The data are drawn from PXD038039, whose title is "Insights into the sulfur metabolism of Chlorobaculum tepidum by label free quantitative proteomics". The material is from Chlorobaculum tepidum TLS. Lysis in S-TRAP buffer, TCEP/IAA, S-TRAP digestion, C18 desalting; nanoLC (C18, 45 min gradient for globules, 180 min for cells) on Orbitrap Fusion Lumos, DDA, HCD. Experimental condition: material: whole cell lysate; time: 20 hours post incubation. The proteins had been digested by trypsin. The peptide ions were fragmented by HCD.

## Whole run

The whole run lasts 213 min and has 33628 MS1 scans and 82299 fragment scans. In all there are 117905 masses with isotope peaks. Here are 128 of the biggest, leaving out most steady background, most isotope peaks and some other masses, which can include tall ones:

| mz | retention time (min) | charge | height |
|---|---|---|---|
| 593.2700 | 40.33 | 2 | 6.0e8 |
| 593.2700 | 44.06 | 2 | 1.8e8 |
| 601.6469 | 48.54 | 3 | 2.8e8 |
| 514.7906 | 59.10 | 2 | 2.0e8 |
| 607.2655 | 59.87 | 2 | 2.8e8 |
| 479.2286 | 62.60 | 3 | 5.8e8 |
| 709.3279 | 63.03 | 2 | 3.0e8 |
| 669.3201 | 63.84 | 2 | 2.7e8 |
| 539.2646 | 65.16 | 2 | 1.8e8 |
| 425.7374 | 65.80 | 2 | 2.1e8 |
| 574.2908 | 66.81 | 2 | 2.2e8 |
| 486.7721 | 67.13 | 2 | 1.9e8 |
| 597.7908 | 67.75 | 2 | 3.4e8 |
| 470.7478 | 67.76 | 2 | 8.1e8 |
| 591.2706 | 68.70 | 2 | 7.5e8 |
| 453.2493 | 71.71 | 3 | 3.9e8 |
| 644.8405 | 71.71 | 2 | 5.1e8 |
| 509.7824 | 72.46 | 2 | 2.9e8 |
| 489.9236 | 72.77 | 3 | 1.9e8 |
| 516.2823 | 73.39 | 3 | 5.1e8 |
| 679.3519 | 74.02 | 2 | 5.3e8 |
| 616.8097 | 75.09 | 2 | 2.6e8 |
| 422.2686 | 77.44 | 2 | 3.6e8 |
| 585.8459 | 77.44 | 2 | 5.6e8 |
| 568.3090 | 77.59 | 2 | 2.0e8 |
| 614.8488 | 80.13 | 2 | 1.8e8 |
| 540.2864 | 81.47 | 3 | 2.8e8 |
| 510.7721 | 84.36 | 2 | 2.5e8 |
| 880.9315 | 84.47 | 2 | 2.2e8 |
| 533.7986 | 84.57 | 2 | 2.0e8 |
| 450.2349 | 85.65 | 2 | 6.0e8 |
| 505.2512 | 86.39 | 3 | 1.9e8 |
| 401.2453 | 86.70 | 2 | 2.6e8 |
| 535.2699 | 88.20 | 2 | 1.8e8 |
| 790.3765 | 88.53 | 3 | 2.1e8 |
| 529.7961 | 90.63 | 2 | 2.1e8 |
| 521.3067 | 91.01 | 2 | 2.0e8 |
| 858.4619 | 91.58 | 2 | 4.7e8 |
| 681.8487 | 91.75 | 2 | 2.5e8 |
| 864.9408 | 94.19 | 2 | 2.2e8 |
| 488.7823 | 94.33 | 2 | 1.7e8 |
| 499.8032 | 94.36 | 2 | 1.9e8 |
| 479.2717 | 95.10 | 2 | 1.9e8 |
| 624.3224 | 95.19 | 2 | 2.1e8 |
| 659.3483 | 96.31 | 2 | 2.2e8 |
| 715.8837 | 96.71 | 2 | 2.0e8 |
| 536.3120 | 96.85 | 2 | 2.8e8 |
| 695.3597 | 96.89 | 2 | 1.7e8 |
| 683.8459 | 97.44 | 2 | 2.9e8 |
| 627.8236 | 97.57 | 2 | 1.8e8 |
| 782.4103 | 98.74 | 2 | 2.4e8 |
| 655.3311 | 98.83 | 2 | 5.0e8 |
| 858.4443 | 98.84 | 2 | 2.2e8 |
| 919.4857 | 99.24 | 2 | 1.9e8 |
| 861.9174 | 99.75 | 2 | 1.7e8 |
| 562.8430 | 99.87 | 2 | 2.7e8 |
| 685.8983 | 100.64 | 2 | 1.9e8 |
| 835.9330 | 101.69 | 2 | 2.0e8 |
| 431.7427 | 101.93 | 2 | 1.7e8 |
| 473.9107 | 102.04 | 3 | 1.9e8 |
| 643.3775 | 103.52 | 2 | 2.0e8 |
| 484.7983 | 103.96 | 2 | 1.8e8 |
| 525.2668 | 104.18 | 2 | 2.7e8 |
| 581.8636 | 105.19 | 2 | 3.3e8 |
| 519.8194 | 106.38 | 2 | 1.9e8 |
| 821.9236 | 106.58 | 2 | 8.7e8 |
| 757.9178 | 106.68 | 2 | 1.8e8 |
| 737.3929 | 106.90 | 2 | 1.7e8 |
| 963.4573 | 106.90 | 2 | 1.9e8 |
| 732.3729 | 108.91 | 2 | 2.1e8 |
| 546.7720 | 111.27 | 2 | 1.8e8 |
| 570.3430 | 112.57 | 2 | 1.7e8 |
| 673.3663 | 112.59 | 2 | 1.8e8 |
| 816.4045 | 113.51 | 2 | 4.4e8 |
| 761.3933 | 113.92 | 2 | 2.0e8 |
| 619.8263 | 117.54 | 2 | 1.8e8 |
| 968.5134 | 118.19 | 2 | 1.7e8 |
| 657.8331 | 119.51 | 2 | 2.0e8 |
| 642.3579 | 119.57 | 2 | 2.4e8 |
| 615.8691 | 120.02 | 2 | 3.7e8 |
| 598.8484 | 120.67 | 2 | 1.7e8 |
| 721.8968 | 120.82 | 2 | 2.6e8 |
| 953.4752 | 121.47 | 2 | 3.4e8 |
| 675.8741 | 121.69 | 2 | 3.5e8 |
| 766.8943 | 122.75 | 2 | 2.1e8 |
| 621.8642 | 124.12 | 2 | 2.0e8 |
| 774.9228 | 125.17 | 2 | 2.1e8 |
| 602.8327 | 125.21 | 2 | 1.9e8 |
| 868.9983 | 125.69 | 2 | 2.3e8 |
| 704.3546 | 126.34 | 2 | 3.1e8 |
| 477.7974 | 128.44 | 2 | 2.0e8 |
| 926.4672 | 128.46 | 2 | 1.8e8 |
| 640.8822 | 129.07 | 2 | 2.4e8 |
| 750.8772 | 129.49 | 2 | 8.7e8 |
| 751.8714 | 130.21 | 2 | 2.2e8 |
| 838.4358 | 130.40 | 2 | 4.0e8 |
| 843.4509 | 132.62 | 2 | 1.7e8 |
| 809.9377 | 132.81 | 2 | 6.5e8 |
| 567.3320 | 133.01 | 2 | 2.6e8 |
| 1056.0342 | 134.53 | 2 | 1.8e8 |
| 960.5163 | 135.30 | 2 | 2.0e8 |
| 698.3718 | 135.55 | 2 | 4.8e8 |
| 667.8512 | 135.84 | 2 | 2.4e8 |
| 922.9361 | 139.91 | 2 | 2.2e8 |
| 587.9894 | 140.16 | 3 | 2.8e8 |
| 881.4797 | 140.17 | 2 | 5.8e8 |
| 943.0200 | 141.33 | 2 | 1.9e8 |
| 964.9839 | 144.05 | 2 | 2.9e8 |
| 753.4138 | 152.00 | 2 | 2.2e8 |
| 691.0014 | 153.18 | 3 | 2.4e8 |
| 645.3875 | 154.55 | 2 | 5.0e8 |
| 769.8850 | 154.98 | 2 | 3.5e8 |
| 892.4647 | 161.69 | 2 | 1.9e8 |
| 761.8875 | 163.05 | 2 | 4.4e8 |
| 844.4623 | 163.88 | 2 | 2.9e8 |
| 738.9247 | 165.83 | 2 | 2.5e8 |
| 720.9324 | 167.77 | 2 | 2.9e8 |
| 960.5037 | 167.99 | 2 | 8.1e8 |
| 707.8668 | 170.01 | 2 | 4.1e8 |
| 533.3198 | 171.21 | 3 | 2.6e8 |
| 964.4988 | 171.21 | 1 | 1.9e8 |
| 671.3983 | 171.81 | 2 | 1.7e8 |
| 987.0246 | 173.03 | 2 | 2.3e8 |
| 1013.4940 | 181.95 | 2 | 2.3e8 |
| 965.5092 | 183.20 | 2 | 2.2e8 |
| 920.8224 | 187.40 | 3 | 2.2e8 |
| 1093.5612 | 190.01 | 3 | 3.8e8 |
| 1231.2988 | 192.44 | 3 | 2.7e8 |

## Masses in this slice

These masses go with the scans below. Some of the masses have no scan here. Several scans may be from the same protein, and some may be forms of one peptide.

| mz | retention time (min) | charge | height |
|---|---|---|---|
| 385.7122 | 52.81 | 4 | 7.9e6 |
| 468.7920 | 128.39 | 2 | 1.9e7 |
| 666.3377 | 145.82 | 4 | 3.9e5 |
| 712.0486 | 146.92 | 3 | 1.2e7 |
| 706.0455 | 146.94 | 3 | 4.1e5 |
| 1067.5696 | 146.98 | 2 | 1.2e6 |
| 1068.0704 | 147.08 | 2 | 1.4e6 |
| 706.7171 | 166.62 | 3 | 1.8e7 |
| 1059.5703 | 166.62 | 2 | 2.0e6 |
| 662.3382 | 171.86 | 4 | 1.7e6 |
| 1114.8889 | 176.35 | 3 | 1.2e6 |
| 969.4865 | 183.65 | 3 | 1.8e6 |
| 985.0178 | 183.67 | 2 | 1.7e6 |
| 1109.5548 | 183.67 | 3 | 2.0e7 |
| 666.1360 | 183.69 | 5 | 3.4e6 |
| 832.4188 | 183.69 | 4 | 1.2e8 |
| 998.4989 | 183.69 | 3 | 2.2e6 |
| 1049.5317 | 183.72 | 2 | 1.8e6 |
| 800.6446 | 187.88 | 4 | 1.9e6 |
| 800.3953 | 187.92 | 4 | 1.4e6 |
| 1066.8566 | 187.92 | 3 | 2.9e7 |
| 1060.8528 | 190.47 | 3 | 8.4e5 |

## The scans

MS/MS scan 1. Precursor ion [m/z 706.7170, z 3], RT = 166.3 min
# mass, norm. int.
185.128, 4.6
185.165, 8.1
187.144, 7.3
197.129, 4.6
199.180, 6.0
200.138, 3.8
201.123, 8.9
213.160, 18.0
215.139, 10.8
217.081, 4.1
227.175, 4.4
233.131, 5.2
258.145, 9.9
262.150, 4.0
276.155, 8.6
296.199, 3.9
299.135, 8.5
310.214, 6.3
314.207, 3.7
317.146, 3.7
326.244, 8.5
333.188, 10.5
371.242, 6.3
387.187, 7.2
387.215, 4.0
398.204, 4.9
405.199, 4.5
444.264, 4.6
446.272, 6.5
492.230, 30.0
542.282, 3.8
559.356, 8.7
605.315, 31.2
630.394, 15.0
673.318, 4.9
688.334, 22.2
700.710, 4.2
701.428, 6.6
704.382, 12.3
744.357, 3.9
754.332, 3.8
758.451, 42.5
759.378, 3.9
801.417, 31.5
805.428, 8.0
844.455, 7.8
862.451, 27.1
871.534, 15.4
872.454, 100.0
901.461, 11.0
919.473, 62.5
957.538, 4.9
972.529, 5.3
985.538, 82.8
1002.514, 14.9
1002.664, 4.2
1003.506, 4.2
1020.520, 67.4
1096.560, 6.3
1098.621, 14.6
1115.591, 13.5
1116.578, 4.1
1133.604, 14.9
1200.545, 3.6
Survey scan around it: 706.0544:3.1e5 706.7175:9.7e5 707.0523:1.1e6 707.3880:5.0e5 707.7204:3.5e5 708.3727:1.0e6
What each peak is:
y(2) +EK	276.155
y(3) +E	405.199
y(4) +S	492.230
y(5) +I	605.315
y(6) +V	704.382
y(7) +T	805.428
y(8) +G	862.451
y(9) +G	919.473
y(10) +T	1020.520
y(11) +L	1133.604
b(2) +KA	200.138
b(4) +ML	444.264
b(6) +ED	688.334
b(7) +I	801.417
b(8) +A	872.454
b(9) +I	985.538
b(10) +L	1098.621
y(2)-H2O	258.145
y(3)-H2O	387.187
y(9)-H2O	901.461
y(10)-H2O	1002.514
y(11)-H2O	1115.591
y(11)-NH3	1116.578
a(8)	844.455
a(9)	957.538
p-H2O^3+	700.710
IA internal	185.128
LT-CO internal	187.144
LT-H2O internal	197.129
IL-CO internal	199.180
TV internal	201.123
LT internal	215.139
SE internal	217.081
IL internal	227.175
TVI-H2O internal	296.199
TVI internal	314.207
TGGT internal	317.146
Peptide matches:
1. KAMLEDIAILTGGTVISEEK (prob. 0.99)
Apparently also in the isolation window: VLLVTGSADGGGSMLGAALLASR, charge 3, m/z 706.05; its peaks: b(2) 213.160, y(2) 262.150, b(3) 326.244, y(3) 333.188, y(4) 446.272, y(5) 559.356, y(6) 630.394, y(7) 701.428, y(8) 758.451, y(9) 871.534

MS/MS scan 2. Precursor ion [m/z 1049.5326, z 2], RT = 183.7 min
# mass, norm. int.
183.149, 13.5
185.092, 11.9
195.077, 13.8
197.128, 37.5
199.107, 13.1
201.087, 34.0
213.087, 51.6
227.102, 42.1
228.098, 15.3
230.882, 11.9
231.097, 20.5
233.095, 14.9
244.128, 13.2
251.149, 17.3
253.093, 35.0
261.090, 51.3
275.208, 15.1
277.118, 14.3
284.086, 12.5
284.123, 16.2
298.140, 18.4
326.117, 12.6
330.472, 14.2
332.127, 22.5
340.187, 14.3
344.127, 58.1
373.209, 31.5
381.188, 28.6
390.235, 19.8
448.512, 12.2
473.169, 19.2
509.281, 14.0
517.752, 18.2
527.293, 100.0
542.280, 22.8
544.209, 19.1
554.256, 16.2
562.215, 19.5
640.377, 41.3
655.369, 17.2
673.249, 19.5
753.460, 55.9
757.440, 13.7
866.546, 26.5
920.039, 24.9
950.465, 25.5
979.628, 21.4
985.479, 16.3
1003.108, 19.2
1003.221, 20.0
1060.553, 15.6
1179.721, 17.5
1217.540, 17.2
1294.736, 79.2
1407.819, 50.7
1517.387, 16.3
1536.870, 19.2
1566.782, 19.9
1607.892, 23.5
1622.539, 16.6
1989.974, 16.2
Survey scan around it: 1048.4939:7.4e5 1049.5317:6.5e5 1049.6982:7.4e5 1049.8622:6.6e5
What each peak is:
y(2) +KK	275.208
y(3) +D	390.235
y(4) +H	527.293
y(5) +I	640.377
y(6) +L	753.460
y(7) +I	866.546
y(8) +L	979.628
y(11) +DEA	1294.736
y(12) +L	1407.819
y(13) +E	1536.870
y(14) +A	1607.892
b(2) +ET	231.097
b(5) +MEA	562.215
y(3)-NH3	373.209
y(4)-H2O	509.281
b(2)-H2O	213.087
b(3)-H2O	344.127
b(4)-H2O	473.169
b(5)-H2O	544.209
b(6)-H2O	673.249
EA internal	201.087
TM internal	233.095
DK internal	244.128
IH internal	251.149
HD internal	253.093
ME internal	261.090
MEA internal	332.127
HDK internal	381.188
Peptide matches:
1. ETMEAELDEALILIHDKK (prob. 0.90)

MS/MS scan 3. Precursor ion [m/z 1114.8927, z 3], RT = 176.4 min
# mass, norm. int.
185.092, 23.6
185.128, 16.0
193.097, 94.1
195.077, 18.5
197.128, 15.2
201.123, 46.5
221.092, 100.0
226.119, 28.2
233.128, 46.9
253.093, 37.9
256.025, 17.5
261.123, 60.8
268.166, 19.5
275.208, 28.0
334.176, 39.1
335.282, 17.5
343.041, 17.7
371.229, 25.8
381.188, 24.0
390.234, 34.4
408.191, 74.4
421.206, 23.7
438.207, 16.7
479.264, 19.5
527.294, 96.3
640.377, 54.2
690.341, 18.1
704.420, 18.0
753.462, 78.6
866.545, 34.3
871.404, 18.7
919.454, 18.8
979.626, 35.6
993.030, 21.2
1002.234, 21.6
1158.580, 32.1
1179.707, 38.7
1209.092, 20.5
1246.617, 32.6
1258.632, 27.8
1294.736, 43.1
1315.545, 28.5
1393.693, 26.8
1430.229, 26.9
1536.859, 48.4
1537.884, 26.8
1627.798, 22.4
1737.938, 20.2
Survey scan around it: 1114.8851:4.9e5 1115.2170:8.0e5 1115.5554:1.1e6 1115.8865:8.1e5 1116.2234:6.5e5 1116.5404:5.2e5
Relative to scan 2, the neutral mass is about 1244.61 Da heavier. Shared peaks include that scan's y(3), y(4), y(5), y(6), y(7), y(8), y(11) and y(13).
What each peak is:
y(2) +KK	275.208
y(3) +D	390.234
y(4) +H	527.294
y(5) +I	640.377
y(6) +L	753.462
y(7) +I	866.545
y(8) +L	979.626
y(10) +EA	1179.707
y(11) +D	1294.736
y(12)^2+ +L	704.420
y(13) +E	1536.859
b(2) +GY	221.092
b(3) +L	334.176
b(4) +S	421.206
a(2)	193.097
SP internal	185.092
AL internal	185.128
LS internal	201.123
PY-CO internal	233.128
HD internal	253.093
PY internal	261.123
HDK internal	381.188
PYF internal	408.191
LIHD internal	479.264
Peptide matches:
1. GYLSPYFVTNSETM[+15.9949]EAELDEALILIHDKK (prob. 0.90)

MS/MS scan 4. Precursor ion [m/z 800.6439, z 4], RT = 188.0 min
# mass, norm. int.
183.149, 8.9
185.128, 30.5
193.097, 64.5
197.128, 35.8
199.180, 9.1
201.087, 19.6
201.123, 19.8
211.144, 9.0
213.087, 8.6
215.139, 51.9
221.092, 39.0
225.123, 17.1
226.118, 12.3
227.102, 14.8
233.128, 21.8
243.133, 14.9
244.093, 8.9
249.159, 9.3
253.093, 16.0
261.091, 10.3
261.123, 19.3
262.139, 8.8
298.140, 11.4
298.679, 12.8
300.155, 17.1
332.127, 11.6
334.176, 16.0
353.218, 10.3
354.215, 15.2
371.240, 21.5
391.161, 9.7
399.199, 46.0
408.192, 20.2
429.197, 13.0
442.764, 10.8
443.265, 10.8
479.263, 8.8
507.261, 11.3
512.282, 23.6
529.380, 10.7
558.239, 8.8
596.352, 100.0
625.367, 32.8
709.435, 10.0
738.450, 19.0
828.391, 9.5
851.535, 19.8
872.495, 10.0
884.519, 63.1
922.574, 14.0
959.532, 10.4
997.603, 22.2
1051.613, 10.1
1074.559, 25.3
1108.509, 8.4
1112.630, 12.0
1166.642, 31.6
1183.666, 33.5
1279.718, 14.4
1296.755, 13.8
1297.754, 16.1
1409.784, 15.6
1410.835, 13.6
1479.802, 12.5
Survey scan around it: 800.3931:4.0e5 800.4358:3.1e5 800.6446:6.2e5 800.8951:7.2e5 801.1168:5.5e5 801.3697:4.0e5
What each peak is:
y(2) +DK	262.139
y(3) +H	399.199
y(4) +I	512.282
y(5) +L	625.367
y(6) +I	738.450
y(7) +L	851.535
y(8) +A	922.574
y(9) +E	1051.613
y(10) +D	1166.642
y(11) +L	1279.718
y(13) +AE	1479.802
b(2) +GY	221.092
b(3) +L	334.176
b(7)	828.391
a(2)	193.097
MEA internal	332.127
PYF internal	408.192
AELD internal	429.197
LIHD internal	479.263
PYFV internal	507.261
Peptide matches:
1. GYLSPYFVTNSETMEAELDEALILIHDK selected as M+1 (prob. 0.95)

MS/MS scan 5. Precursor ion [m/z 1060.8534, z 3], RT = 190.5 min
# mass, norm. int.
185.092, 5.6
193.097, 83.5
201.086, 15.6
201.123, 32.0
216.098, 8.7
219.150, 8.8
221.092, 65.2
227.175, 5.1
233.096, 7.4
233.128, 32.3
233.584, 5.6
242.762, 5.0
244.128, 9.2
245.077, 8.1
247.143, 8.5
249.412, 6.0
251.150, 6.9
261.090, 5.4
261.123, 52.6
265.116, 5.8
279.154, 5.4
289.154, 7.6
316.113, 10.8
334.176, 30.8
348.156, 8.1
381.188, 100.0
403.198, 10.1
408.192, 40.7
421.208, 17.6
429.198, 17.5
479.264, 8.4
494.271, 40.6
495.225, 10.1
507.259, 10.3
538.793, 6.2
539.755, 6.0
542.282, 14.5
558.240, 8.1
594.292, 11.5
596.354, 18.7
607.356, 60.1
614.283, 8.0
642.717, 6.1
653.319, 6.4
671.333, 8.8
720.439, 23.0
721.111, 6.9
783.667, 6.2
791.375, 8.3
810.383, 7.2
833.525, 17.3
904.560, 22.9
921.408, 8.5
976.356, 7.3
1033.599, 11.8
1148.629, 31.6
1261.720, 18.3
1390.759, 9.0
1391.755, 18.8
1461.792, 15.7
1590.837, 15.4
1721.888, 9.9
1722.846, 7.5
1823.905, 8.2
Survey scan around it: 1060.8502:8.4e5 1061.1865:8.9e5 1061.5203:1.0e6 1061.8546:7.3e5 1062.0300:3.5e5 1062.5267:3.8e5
Relative to scan 3, the neutral mass is about 162.12 Da lighter. Shared peaks include that scan's b(2), b(3) and b(4).
What each peak is:
y(2) +D[-18.0106]K	244.128
y(3) +H	381.188
y(4) +I	494.271
y(5) +L	607.356
y(6) +I	720.439
y(7) +L	833.525
y(8) +A	904.560
y(9) +E	1033.599
y(10) +D	1148.629
y(11) +L	1261.720
y(12) +E	1390.759
y(13) +A	1461.792
y(14) +E	1590.837
y(15) +M	1721.888
b(2) +GY	221.092
b(3) +L	334.176
b(4) +S	421.208
b(4)-H2O	403.198
b(7)-H2O	810.383
a(2)	193.097
SP internal	185.092
EA internal	201.086
LS internal	201.123
TN internal	216.098
FV-CO internal	219.150
LI internal	227.175
TM internal	233.096
PY-CO internal	233.128
DE internal	245.077
FV internal	247.143
IH internal	251.150
ME internal	261.090
PY internal	261.123
DEA internal	316.113
SPY internal	348.156
PYF internal	408.192
AELD internal	429.198
SPYF internal	495.225
PYFV internal	507.259
Peptide matches:
1. GYLSPYFVTNSETMEAELDEALILIHD[-18.0106]K (prob. 0.90)

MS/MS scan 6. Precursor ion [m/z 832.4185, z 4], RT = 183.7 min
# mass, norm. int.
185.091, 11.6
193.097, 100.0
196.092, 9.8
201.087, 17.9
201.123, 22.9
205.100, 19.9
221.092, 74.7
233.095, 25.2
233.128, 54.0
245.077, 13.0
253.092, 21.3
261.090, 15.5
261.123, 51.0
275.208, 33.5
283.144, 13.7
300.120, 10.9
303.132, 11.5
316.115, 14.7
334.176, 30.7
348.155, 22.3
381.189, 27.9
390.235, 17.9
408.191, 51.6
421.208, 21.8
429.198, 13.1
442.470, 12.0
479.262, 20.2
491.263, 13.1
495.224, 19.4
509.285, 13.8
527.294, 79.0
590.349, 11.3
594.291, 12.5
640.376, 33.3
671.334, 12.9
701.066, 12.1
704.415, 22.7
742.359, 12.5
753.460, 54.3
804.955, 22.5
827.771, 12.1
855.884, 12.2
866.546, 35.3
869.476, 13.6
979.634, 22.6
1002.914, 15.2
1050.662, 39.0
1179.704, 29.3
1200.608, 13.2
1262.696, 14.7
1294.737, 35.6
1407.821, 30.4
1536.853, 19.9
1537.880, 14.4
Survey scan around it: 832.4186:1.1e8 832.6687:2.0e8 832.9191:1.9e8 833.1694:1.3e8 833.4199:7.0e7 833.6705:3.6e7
Against scan 3, the neutral mass is about 16.01 Da lighter. Recurring here: scan 3's y(5), y(6), y(7), y(8), y(10), y(11), y(12)^2+ and y(13).
What each peak is:
y(2) +KK	275.208
y(3) +D	390.235
y(4) +H	527.294
y(5) +I	640.376
y(6) +L	753.460
y(7) +I	866.546
y(8) +L	979.634
y(9) +A	1050.662
y(10) +E	1179.704
y(11) +D	1294.737
y(12) +L	1407.821
y(12)^2+	704.415
y(13) +E	1536.853
y(21)^2+	1200.608
b(2) +GY	221.092
b(3) +L	334.176
b(4) +S	421.208
y(4)-H2O	509.285
a(2)	193.097
SP internal	185.091
EA internal	201.087
LS internal	201.123
TM-CO internal	205.100
TM internal	233.095
PY-CO internal	233.128
DE internal	245.077
HD internal	253.092
ME internal	261.090
PY internal	261.123
TNS internal	303.132
DEA internal	316.115
SPY internal	348.155
HDK internal	381.189
PYF internal	408.191
AELD internal	429.198
LIHD internal	479.262
SPYF internal	495.224
Peptide matches:
1. GYLSPYFVTNSETMEAELDEALILIHDKK (prob. 0.99)

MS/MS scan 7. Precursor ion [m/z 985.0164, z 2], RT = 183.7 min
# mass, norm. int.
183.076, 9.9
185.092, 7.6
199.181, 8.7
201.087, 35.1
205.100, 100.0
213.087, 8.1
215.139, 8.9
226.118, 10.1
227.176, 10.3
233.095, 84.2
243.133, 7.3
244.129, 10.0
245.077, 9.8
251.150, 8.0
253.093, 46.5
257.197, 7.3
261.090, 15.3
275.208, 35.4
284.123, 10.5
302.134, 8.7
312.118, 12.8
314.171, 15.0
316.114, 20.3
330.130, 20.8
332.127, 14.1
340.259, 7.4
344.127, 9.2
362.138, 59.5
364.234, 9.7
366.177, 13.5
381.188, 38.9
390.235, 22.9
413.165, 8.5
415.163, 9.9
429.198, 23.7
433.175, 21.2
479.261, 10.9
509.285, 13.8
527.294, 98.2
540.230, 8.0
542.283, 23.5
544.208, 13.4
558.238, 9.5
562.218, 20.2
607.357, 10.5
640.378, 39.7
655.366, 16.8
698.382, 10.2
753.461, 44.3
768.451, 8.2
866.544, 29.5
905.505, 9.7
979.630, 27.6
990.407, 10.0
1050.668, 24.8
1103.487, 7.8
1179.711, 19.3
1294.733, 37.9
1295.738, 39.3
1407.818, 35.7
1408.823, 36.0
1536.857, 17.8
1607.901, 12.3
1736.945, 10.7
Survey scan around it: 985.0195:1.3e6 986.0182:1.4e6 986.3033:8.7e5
Relative to scan 2, the neutral mass is about 129.03 Da lighter. Shared peaks include that scan's y(5), y(6), y(7), y(8), y(11), y(12), y(13) and y(14). Moved by the same mass: scan 2's b(5) to 433.175 (b(4) here).
What each peak is:
y(2) +KK	275.208
y(3) +D	390.235
y(4) +H	527.294
y(5) +I	640.378
y(6) +L	753.461
y(7) +I	866.544
y(8) +L	979.630
y(9) +A	1050.668
y(10) +E	1179.711
y(11) +D	1294.733
y(12) +L	1407.818
y(13) +E	1536.857
y(14) +A	1607.901
y(15) +E	1736.945
b(2) +TM	233.095
b(3) +E	362.138
b(4) +A	433.175
b(5) +E	562.218
b(9)	990.407
b(10) +L	1103.487
y(2)-H2O	257.197
y(4)-H2O	509.285
b(3)-H2O	344.127
b(4)-H2O	415.163
b(5)-H2O	544.208
a(2)	205.100
EA-H2O internal	183.076
LI-CO internal	199.181
EA internal	201.087
EL-CO internal	215.139
LI internal	227.176
EL internal	243.133
DK internal	244.129
DE internal	245.077
IH internal	251.150
HD internal	253.093
ME internal	261.090
EAE-H2O internal	312.118
AEL internal	314.171
DEA internal	316.114
EAE internal	330.130
MEA internal	332.127
LIL internal	340.259
LIH internal	364.234
IHD internal	366.177
HDK internal	381.188
AELD internal	429.198
LIHD internal	479.261
y(11) isotope	1295.738
y(12) isotope	1408.823
Peptide matches:
1. TMEAELDEALILIHDKK (prob. 0.99)

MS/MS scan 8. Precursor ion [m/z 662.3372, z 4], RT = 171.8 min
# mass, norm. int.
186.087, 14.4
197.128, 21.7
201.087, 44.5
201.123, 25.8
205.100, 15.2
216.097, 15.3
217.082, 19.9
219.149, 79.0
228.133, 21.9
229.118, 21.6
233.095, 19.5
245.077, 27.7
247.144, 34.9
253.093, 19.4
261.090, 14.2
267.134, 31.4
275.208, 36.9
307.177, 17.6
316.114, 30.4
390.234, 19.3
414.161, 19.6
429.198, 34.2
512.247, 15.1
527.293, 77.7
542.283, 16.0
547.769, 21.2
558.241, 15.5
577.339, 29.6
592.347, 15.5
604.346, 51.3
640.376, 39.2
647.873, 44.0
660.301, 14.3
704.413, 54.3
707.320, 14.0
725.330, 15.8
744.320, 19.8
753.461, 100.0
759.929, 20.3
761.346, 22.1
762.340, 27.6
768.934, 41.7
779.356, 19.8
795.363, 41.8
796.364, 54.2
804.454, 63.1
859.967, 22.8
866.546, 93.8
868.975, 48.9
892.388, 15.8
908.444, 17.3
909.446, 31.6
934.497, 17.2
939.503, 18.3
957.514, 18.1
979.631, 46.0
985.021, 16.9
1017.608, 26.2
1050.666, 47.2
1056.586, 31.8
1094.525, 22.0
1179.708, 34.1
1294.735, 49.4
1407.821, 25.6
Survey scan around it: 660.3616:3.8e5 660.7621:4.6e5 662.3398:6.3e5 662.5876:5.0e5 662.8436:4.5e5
Compared with scan 2, this peptide measures about 548.27 Da heavier. Recurring here: scan 2's y(3), y(4), y(5), y(6), y(7), y(8), y(11) and y(12). Shifted by that mass: that scan's b(2) to 779.356 (b(7) here).
What each peak is:
y(2) +KK	275.208
y(3) +D	390.234
y(4) +H	527.293
y(5) +I	640.376
y(6) +L	753.461
y(7) +I	866.546
y(8) +L	979.631
y(9) +A	1050.666
y(10) +E	1179.708
y(11) +D	1294.735
y(11)^2+	647.873
y(12) +L	1407.821
y(12)^2+	704.413
y(13)^2+ +E	768.934
y(14)^2+ +A	804.454
y(15)^2+ +E	868.975
y(16)^2+ +M	934.497
y(17)^2+ +T	985.021
b(2) +FV	247.144
b(7)	779.356
y(13)-H2O^2+	759.929
y(15)-H2O^2+	859.967
b(6)-H2O	660.301
b(7)-H2O	761.346
b(8)-H2O	892.388
a(2)	219.149
EA internal	201.087
VT internal	201.123
TM-CO internal	205.100
TN internal	216.097
SE internal	217.082
LD internal	229.118
TM internal	233.095
DE internal	245.077
HD internal	253.093
ME internal	261.090
DEA internal	316.114
AELD internal	429.198
Peptide matches:
1. FVTNSETMEAELDEALILIHDKK (prob. 0.99)

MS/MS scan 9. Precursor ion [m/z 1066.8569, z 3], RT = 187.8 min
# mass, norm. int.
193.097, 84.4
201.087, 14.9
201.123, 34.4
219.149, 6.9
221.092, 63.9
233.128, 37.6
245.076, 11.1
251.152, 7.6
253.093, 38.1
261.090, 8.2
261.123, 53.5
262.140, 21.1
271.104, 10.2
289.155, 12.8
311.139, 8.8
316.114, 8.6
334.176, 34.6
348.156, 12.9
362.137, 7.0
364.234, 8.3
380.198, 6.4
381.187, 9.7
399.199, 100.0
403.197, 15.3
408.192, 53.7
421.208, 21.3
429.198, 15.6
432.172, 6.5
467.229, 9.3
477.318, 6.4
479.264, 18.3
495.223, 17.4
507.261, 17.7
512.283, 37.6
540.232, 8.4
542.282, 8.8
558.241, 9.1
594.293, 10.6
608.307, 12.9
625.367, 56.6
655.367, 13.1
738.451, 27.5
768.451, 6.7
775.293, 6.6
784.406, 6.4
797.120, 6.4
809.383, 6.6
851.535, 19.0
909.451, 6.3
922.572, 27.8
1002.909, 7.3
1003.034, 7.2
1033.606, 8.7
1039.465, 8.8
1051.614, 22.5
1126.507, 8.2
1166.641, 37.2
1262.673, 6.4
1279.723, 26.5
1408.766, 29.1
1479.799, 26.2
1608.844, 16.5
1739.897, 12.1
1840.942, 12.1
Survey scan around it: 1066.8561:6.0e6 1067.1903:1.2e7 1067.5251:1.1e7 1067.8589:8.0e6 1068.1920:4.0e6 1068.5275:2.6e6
Against scan 5, the neutral mass is about 18.01 Da heavier. The peaks in common include that scan's b(2), b(3) and b(4). Moved by the same mass: that scan's y(2) to 262.140, y(3) to 399.199, y(4) to 512.283, y(5) to 625.367, y(6) to 738.451.
What each peak is:
y(2) +DK	262.140
y(3) +H	399.199
y(4) +I	512.283
y(5) +L	625.367
y(6) +I	738.451
y(7) +L	851.535
y(8) +A	922.572
y(9) +E	1051.614
y(10) +D	1166.641
y(11) +L	1279.723
y(12) +E	1408.766
y(13) +A	1479.799
y(14) +E	1608.844
y(15) +M	1739.897
y(16) +T	1840.942
b(2) +GY	221.092
b(3) +L	334.176
b(4) +S	421.208
y(3)-H2O	381.187
y(9)-H2O	1033.606
b(4)-H2O	403.197
b(8)-H2O	909.451
a(2)	193.097
EA internal	201.087
LS internal	201.123
PY-CO internal	233.128
DE internal	245.076
IH internal	251.152
HD internal	253.093
ME internal	261.090
PY internal	261.123
YF internal	311.139
DEA internal	316.114
SPY internal	348.156
ETM internal	362.137
LIH internal	364.234
PYF internal	408.192
AELD internal	429.198
TNSE internal	432.172
ILIH internal	477.318
LIHD internal	479.264
SPYF internal	495.223
PYFV internal	507.261
PYFVT internal	608.307
Peptide matches:
1. GYLSPYFVTNSETMEAELDEALILIHDK (prob. 0.99)

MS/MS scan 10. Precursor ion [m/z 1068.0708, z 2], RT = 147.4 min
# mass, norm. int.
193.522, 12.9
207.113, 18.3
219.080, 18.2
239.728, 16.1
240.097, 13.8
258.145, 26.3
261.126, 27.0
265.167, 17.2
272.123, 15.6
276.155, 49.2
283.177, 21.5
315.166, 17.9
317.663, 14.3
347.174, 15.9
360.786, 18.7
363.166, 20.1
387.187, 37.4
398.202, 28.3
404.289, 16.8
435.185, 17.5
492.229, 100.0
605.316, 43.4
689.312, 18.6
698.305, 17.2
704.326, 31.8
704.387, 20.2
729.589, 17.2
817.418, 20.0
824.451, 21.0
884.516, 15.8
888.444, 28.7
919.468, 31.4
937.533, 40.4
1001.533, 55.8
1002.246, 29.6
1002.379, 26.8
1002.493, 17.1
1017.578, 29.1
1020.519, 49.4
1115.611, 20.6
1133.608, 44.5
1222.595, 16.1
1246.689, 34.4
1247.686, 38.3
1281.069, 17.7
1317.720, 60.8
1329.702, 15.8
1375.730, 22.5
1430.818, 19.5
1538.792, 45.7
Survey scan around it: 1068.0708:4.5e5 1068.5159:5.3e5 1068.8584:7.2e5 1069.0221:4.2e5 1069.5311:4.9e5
What each peak is:
y(2) +EK	276.155
y(4) +SE	492.229
y(5) +I	605.316
y(6) +V	704.387
y(9) +GGT	919.468
y(10) +T	1020.519
y(11) +L	1133.608
y(12) +I	1246.689
y(13) +A	1317.720
y(14) +I	1430.818
b(3) +KAM[+15.9949]	347.174
b(6) +LED	704.326
b(7) +I	817.418
b(8) +A	888.444
b(9) +I	1001.533
b(13)	1329.702
y(2)-H2O	258.145
y(3)-H2O	387.187
y(10)-H2O	1002.493
y(11)-H2O	1115.611
b(3)-CH4SO	283.177
b(8)-CH4SO	824.451
b(9)-CH4SO	937.533
AM[+15.9949] internal	219.080
M[+15.9949]L internal	261.126
GGTV internal	315.166
y(12) isotope	1247.686
Peptide matches:
1. KAM[+15.9949]LEDIAILTGGTVISEEK selected as M+1 (prob. 0.99)

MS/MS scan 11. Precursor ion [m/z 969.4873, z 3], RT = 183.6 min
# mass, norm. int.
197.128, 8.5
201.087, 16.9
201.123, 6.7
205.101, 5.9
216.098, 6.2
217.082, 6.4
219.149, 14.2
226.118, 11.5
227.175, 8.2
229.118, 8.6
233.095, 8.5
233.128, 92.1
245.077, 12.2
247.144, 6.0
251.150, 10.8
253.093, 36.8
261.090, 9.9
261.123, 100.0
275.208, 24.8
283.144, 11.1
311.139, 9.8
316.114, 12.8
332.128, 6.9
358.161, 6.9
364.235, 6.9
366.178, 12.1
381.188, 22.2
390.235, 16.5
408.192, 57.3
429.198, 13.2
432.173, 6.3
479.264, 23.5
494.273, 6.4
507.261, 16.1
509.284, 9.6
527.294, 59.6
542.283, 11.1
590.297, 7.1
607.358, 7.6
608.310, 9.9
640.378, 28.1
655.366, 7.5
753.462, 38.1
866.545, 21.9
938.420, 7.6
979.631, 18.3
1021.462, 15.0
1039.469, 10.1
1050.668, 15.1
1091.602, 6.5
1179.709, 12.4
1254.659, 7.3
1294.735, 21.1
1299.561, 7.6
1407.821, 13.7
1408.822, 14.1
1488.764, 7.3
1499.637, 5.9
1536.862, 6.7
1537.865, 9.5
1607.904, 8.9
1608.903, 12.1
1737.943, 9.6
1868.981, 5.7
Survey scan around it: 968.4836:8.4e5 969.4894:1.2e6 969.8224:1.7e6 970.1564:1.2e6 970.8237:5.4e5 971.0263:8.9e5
Against scan 8, the neutral mass is about 260.12 Da heavier. Recurring here: scan 8's y(5), y(6), y(7), y(8), y(9), y(10), y(11) and y(12). Shifted by that mass: scan 8's b(2) to 507.261 (b(4) here), b(7) to 1039.469 (b(9) here).
What each peak is:
y(2) +KK	275.208
y(3) +D	390.235
y(4) +H	527.294
y(5) +I	640.378
y(6) +L	753.462
y(7) +I	866.545
y(8) +L	979.631
y(9) +A	1050.668
y(10) +E	1179.709
y(11) +D	1294.735
y(12) +L	1407.821
y(13) +E	1536.862
y(14) +A	1607.904
b(2) +PY	261.123
b(3) +F	408.192
b(4) +V	507.261
b(5) +T	608.310
b(8) +NSE	938.420
b(9) +T	1039.469
b(11) +ME	1299.561
b(13) +AE	1499.637
y(4)-H2O	509.284
b(5)-H2O	590.297
b(9)-H2O	1021.462
a(2)	233.128
a(4)	479.264
EA internal	201.087
VT internal	201.123
TM-CO internal	205.101
TN internal	216.098
SE internal	217.082
FV-CO internal	219.149
LI internal	227.175
LD internal	229.118
TM internal	233.095
DE internal	245.077
FV internal	247.144
IH internal	251.150
HD internal	253.093
ME internal	261.090
YF-CO internal	283.144
YF internal	311.139
DEA internal	316.114
MEA internal	332.128
ELD internal	358.161
LIH internal	364.235
IHD internal	366.178
HDK internal	381.188
AELD internal	429.198
TNSE internal	432.173
IHDK internal	494.273
y(12) isotope	1408.822
y(13) isotope	1537.865
y(14) isotope	1608.903
Peptide matches:
1. PYFVTNSETMEAELDEALILIHDKK (prob. 0.99)

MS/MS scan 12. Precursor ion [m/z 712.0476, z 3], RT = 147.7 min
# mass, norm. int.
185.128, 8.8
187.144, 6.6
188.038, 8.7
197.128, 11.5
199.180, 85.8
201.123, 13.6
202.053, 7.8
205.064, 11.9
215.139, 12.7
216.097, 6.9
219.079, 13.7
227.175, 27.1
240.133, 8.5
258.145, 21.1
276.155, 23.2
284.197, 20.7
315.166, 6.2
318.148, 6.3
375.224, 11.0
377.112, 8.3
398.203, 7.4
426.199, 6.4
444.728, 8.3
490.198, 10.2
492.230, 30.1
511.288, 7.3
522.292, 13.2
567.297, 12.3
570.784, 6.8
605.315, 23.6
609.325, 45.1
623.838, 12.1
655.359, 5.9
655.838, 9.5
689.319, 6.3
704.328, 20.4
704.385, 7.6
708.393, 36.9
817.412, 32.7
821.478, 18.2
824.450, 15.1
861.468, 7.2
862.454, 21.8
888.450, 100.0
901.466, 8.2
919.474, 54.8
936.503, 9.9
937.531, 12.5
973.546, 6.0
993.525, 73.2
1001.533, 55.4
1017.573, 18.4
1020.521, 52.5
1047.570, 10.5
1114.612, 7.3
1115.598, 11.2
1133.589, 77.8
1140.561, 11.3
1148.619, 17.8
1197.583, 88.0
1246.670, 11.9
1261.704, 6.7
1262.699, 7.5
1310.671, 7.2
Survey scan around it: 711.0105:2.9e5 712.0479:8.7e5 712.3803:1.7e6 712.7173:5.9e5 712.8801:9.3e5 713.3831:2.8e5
Compared with scan 1, the neutral mass is about 15.99 Da heavier. Recurring here: that scan's y(2), y(4), y(5), y(6), y(8), y(9) and y(10). Moved by the same mass: that scan's b(6) to 704.328, b(7) to 817.412, b(8) to 888.450, b(9) to 1001.533, b(10) to 1114.612.
What each peak is:
y(2) +EK	276.155
y(4) +SE	492.230
y(5) +I	605.315
y(6) +V	704.385
y(8) +GT	862.454
y(9) +G	919.474
y(10) +T	1020.521
b(6)	704.328
b(7) +I	817.412
b(8) +A	888.450
b(8)^2+	444.728
b(9) +I	1001.533
b(10) +L	1114.612
y(2)-H2O	258.145
y(9)-H2O	901.466
y(11)-H2O	1115.598
b(8)-CH4SO	824.450
b(9)-CH4SO	937.531
IA internal	185.128
LT-CO internal	187.144
LT-H2O internal	197.128
TV internal	201.123
LT internal	215.139
TGG internal	216.097
AM[+15.9949] internal	219.079
GGTV internal	315.166
Peptide matches:
1. KAM[+15.9949]LEDIAILTGGTVISEEK (prob. 0.99)
Apparently also in the isolation window: ILGM[+15.9949]GDIVSFVEK, charge 2, m/z 712.38; its peaks: b(2) 227.175, b(3) 284.197, y(3) 375.224, y(4) 522.292, y(5) 609.325, y(6) 708.393, y(7) 821.478, y(8) 936.503, y(9) 993.525, y(10) 1140.561, y(11) 1197.583, y(12) 1310.671

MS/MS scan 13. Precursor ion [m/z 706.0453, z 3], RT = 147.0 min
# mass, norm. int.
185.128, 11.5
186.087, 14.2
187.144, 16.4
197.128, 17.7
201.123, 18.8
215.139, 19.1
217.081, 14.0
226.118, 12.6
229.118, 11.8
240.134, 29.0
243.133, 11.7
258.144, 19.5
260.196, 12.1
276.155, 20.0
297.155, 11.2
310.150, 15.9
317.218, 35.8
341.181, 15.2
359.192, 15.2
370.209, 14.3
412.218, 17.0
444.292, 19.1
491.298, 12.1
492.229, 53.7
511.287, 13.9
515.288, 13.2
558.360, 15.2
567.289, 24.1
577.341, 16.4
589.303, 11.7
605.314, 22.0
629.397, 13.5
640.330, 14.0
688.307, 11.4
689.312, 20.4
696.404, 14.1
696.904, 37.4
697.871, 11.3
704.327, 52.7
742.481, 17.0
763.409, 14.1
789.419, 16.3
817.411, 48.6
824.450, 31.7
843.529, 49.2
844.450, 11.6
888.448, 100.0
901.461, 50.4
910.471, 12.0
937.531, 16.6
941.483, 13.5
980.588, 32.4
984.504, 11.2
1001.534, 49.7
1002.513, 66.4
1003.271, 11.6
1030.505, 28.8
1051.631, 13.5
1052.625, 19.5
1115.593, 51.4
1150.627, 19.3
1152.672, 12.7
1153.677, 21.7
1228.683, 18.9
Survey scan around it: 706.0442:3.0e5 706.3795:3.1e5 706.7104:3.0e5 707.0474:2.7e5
Compared with scan 12, the neutral mass is about 18.01 Da lighter. Recurring here: that scan's b(6), b(7), b(8), b(9), y(2), y(4) and y(5). Moved by the same mass: that scan's y(9) to 901.461, y(10) to 1002.513.
What each peak is:
y(2) +EK	276.155
y(4) +SE	492.229
y(5) +I	605.314
y(9)	901.461
y(10) +T	1002.513
y(11) +L	1115.593
y(12) +I	1228.683
b(5)	589.303
b(6) +D	704.327
b(7) +I	817.411
b(8) +A	888.448
b(9) +I	1001.534
y(2)-H2O	258.144
b(6)-CH4SO	640.330
b(8)-CH4SO	824.450
b(9)-CH4SO	937.531
b(9)-NH3	984.504
b(14)-H2O^2+	697.871
a(7)	789.419
IA internal	185.128
LT-CO internal	187.144
LT-H2O internal	197.128
IS internal	201.123
LT internal	215.139
SE internal	217.081
DI internal	229.118
GT[-18.0106]V internal	240.134
LE internal	243.133
GGT[-18.0106]V internal	297.155
Peptide matches:
1. KAM[+15.9949]LEDIAILTGGT[-18.0106]VISEEK (prob. 0.85)
2. something else (prob. 0.15)

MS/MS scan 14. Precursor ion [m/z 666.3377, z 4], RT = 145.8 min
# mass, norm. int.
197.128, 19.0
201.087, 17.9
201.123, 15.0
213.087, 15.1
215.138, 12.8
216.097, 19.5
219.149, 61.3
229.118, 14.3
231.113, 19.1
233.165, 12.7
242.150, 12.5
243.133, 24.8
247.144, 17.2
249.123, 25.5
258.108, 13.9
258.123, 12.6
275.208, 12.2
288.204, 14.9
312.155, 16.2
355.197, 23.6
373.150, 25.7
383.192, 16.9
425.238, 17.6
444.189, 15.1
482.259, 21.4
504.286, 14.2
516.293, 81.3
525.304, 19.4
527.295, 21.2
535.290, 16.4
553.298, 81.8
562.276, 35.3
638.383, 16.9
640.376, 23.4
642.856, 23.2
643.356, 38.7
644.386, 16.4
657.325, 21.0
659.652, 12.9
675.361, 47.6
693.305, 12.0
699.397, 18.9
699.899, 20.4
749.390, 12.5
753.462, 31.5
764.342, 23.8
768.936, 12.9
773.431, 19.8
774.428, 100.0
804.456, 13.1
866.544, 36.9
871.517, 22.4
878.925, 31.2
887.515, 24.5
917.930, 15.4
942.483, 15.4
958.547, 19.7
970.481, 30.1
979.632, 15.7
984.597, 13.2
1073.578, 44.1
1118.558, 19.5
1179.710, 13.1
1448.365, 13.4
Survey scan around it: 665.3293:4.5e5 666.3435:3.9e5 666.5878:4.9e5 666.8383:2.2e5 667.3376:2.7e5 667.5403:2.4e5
Compared with scan 8, the neutral mass is about 16.00 Da heavier. Recurring here: scan 8's y(4), y(5), y(6), y(7), y(8), y(10), y(13)^2+ and y(14)^2+. Moved by the same mass, divided by the ion's charge: that scan's y(16)^2+ to 942.483.
What each peak is:
y(2) +KK	275.208
y(4) +HD	527.295
y(5) +I	640.376
y(6) +L	753.462
y(7) +I	866.544
y(8) +L	979.632
y(10) +EA	1179.710
y(13)^2+ +ELD	768.936
y(14)^2+ +A	804.456
y(16)^2+ +M[+15.9949]E	942.483
b(2) +FV	247.144
a(2)	219.149
Peptide matches:
1. FVTNSETM[+15.9949]EAELDEALILIHDKK (prob. 0.99)

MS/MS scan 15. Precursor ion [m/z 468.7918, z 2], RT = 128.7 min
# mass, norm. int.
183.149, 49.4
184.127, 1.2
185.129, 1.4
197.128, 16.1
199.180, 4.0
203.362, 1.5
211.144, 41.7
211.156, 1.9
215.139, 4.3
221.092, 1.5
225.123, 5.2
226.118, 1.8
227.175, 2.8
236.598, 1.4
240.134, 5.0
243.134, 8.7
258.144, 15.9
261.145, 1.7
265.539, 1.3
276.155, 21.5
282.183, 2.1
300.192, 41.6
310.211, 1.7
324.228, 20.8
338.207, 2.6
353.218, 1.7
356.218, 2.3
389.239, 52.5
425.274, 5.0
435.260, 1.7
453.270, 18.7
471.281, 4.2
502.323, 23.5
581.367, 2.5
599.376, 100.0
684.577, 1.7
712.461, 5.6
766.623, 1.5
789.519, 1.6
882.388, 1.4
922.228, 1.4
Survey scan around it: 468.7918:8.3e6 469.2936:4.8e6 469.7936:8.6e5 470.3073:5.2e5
What each peak is:
y(2) +EK	276.155
y(3) +L	389.239
y(4) +I	502.323
y(5) +P	599.376
y(5)^2+	300.192
y(6) +L	712.461
b(2) +[-18.0106]-EL	225.123
b(3) +L	338.207
b(4) +P	435.260
y(2)-H2O	258.144
y(5)-H2O	581.367
a(2)	197.128
a(3)	310.211
LP-CO internal	183.149
LL-CO internal	199.180
LP internal	211.144
LE-CO internal	215.139
LL internal	227.175
LE internal	243.134
LLP internal	324.228
ILE internal	356.218
PILE internal	453.270
Peptide matches:
1. [-18.0106]-ELLPILEK (prob. 0.75)
2. something else (prob. 0.25)

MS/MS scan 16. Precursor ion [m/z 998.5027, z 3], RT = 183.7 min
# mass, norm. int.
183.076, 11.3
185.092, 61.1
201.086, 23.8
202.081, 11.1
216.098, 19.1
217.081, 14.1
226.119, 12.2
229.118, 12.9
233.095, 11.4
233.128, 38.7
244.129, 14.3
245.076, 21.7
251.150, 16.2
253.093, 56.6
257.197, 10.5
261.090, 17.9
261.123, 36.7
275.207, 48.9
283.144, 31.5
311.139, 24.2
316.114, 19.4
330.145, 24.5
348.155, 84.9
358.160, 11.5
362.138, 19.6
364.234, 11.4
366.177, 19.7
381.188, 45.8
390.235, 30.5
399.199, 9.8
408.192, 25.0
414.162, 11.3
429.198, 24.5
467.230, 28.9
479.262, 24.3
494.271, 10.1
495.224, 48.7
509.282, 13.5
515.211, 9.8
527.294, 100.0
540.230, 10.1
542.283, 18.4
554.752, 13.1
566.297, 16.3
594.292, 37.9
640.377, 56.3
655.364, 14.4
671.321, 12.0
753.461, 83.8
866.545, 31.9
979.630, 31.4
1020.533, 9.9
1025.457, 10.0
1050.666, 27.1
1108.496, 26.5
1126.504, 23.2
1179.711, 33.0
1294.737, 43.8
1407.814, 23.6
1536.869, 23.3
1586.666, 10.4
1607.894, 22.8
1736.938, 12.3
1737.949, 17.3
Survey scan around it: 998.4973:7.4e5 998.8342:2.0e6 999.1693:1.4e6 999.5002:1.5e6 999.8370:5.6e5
Relative to scan 11, this peptide measures about 87.05 Da heavier. The two peak together, so the shorter may have broken off the longer in the ion source. Shared peaks include that scan's y(7), y(8), y(9), y(10), y(11), y(12), y(13) and y(14). Moved by the same mass: that scan's b(8) to 1025.457 (b(9) here), b(9) to 1126.504 (b(10) here), b(13) to 1586.666 (b(14) here).
What each peak is:
y(2) +KK	275.207
y(3) +D	390.235
y(4) +H	527.294
y(5) +I	640.377
y(6) +L	753.461
y(7) +I	866.545
y(8) +L	979.630
y(9) +A	1050.666
y(10) +E	1179.711
y(11) +D	1294.737
y(12) +L	1407.814
y(13) +E	1536.869
y(14) +A	1607.894
y(15) +E	1736.938
b(2) +SP	185.092
b(3) +Y	348.155
b(4) +F	495.224
b(5) +V	594.292
b(9)	1025.457
b(10) +T	1126.504
b(14)	1586.666
y(2)-H2O	257.197
y(4)-H2O	509.282
b(3)-H2O	330.145
b(10)-H2O	1108.496
a(4)	467.230
a(5)	566.297
EA-H2O internal	183.076
EA internal	201.086
NS internal	202.081
TN internal	216.098
SE internal	217.081
LD internal	229.118
TM internal	233.095
PY-CO internal	233.128
DK internal	244.129
DE internal	245.076
IH internal	251.150
HD internal	253.093
ME internal	261.090
PY internal	261.123
YF-CO internal	283.144
YF internal	311.139
DEA internal	316.114
ELD internal	358.160
ETM internal	362.138
LIH internal	364.234
IHD internal	366.177
HDK internal	381.188
PYF internal	408.192
AELD internal	429.198
LIHD internal	479.262
IHDK internal	494.271
y(15) isotope	1737.949
Peptide matches:
1. SPYFVTNSETMEAELDEALILIHDKK (prob. 0.99)

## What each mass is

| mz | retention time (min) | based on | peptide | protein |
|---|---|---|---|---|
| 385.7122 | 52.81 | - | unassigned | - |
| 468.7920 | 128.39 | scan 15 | [-18.0106]-ELLPILEK (uncertain) | groEL, if the peptide is right |
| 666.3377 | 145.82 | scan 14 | FVTNSETM[+15.9949]EAELDEALILIHDKK | groEL |
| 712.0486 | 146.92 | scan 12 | KAM[+15.9949]LEDIAILTGGTVISEEK | groEL |
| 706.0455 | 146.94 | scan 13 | KAM[+15.9949]LEDIAILTGGT[-18.0106]VISEEK | groEL |
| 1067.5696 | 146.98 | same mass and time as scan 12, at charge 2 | KAM[+15.9949]LEDIAILTGGTVISEEK | groEL |
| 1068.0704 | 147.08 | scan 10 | KAM[+15.9949]LEDIAILTGGTVISEEK selected as M+1 | groEL |
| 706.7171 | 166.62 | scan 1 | KAMLEDIAILTGGTVISEEK | groEL |
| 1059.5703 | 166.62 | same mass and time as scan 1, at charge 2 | KAMLEDIAILTGGTVISEEK | groEL |
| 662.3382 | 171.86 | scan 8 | FVTNSETMEAELDEALILIHDKK | groEL |
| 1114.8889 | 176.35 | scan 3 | GYLSPYFVTNSETM[+15.9949]EAELDEALILIHDKK | groEL |
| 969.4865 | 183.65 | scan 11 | PYFVTNSETMEAELDEALILIHDKK | groEL |
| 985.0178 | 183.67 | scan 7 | TMEAELDEALILIHDKK | groEL |
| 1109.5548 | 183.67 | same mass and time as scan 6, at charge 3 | GYLSPYFVTNSETMEAELDEALILIHDKK | groEL |
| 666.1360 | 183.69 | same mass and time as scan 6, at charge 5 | GYLSPYFVTNSETMEAELDEALILIHDKK | groEL |
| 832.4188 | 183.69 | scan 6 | GYLSPYFVTNSETMEAELDEALILIHDKK | groEL |
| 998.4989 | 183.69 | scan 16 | SPYFVTNSETMEAELDEALILIHDKK | groEL |
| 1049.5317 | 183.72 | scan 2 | ETMEAELDEALILIHDKK | groEL |
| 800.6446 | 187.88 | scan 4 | GYLSPYFVTNSETMEAELDEALILIHDK selected as M+1 | groEL |
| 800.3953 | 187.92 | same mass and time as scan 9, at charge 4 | GYLSPYFVTNSETMEAELDEALILIHDK | groEL |
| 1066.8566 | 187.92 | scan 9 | GYLSPYFVTNSETMEAELDEALILIHDK | groEL |
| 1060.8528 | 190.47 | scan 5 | GYLSPYFVTNSETMEAELDEALILIHD[-18.0106]K | groEL |

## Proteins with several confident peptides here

- Scans 1, 2, 3, 4, 5, 6, 7, 8, 9, 10, 11, 12, 13, 14 and 16: 8 peptides of Chaperonin GroEL (groEL, Q8KF02). These scans cover residues 198-226 and 286-305 of its 545 residues. Scan 15 may belong here too.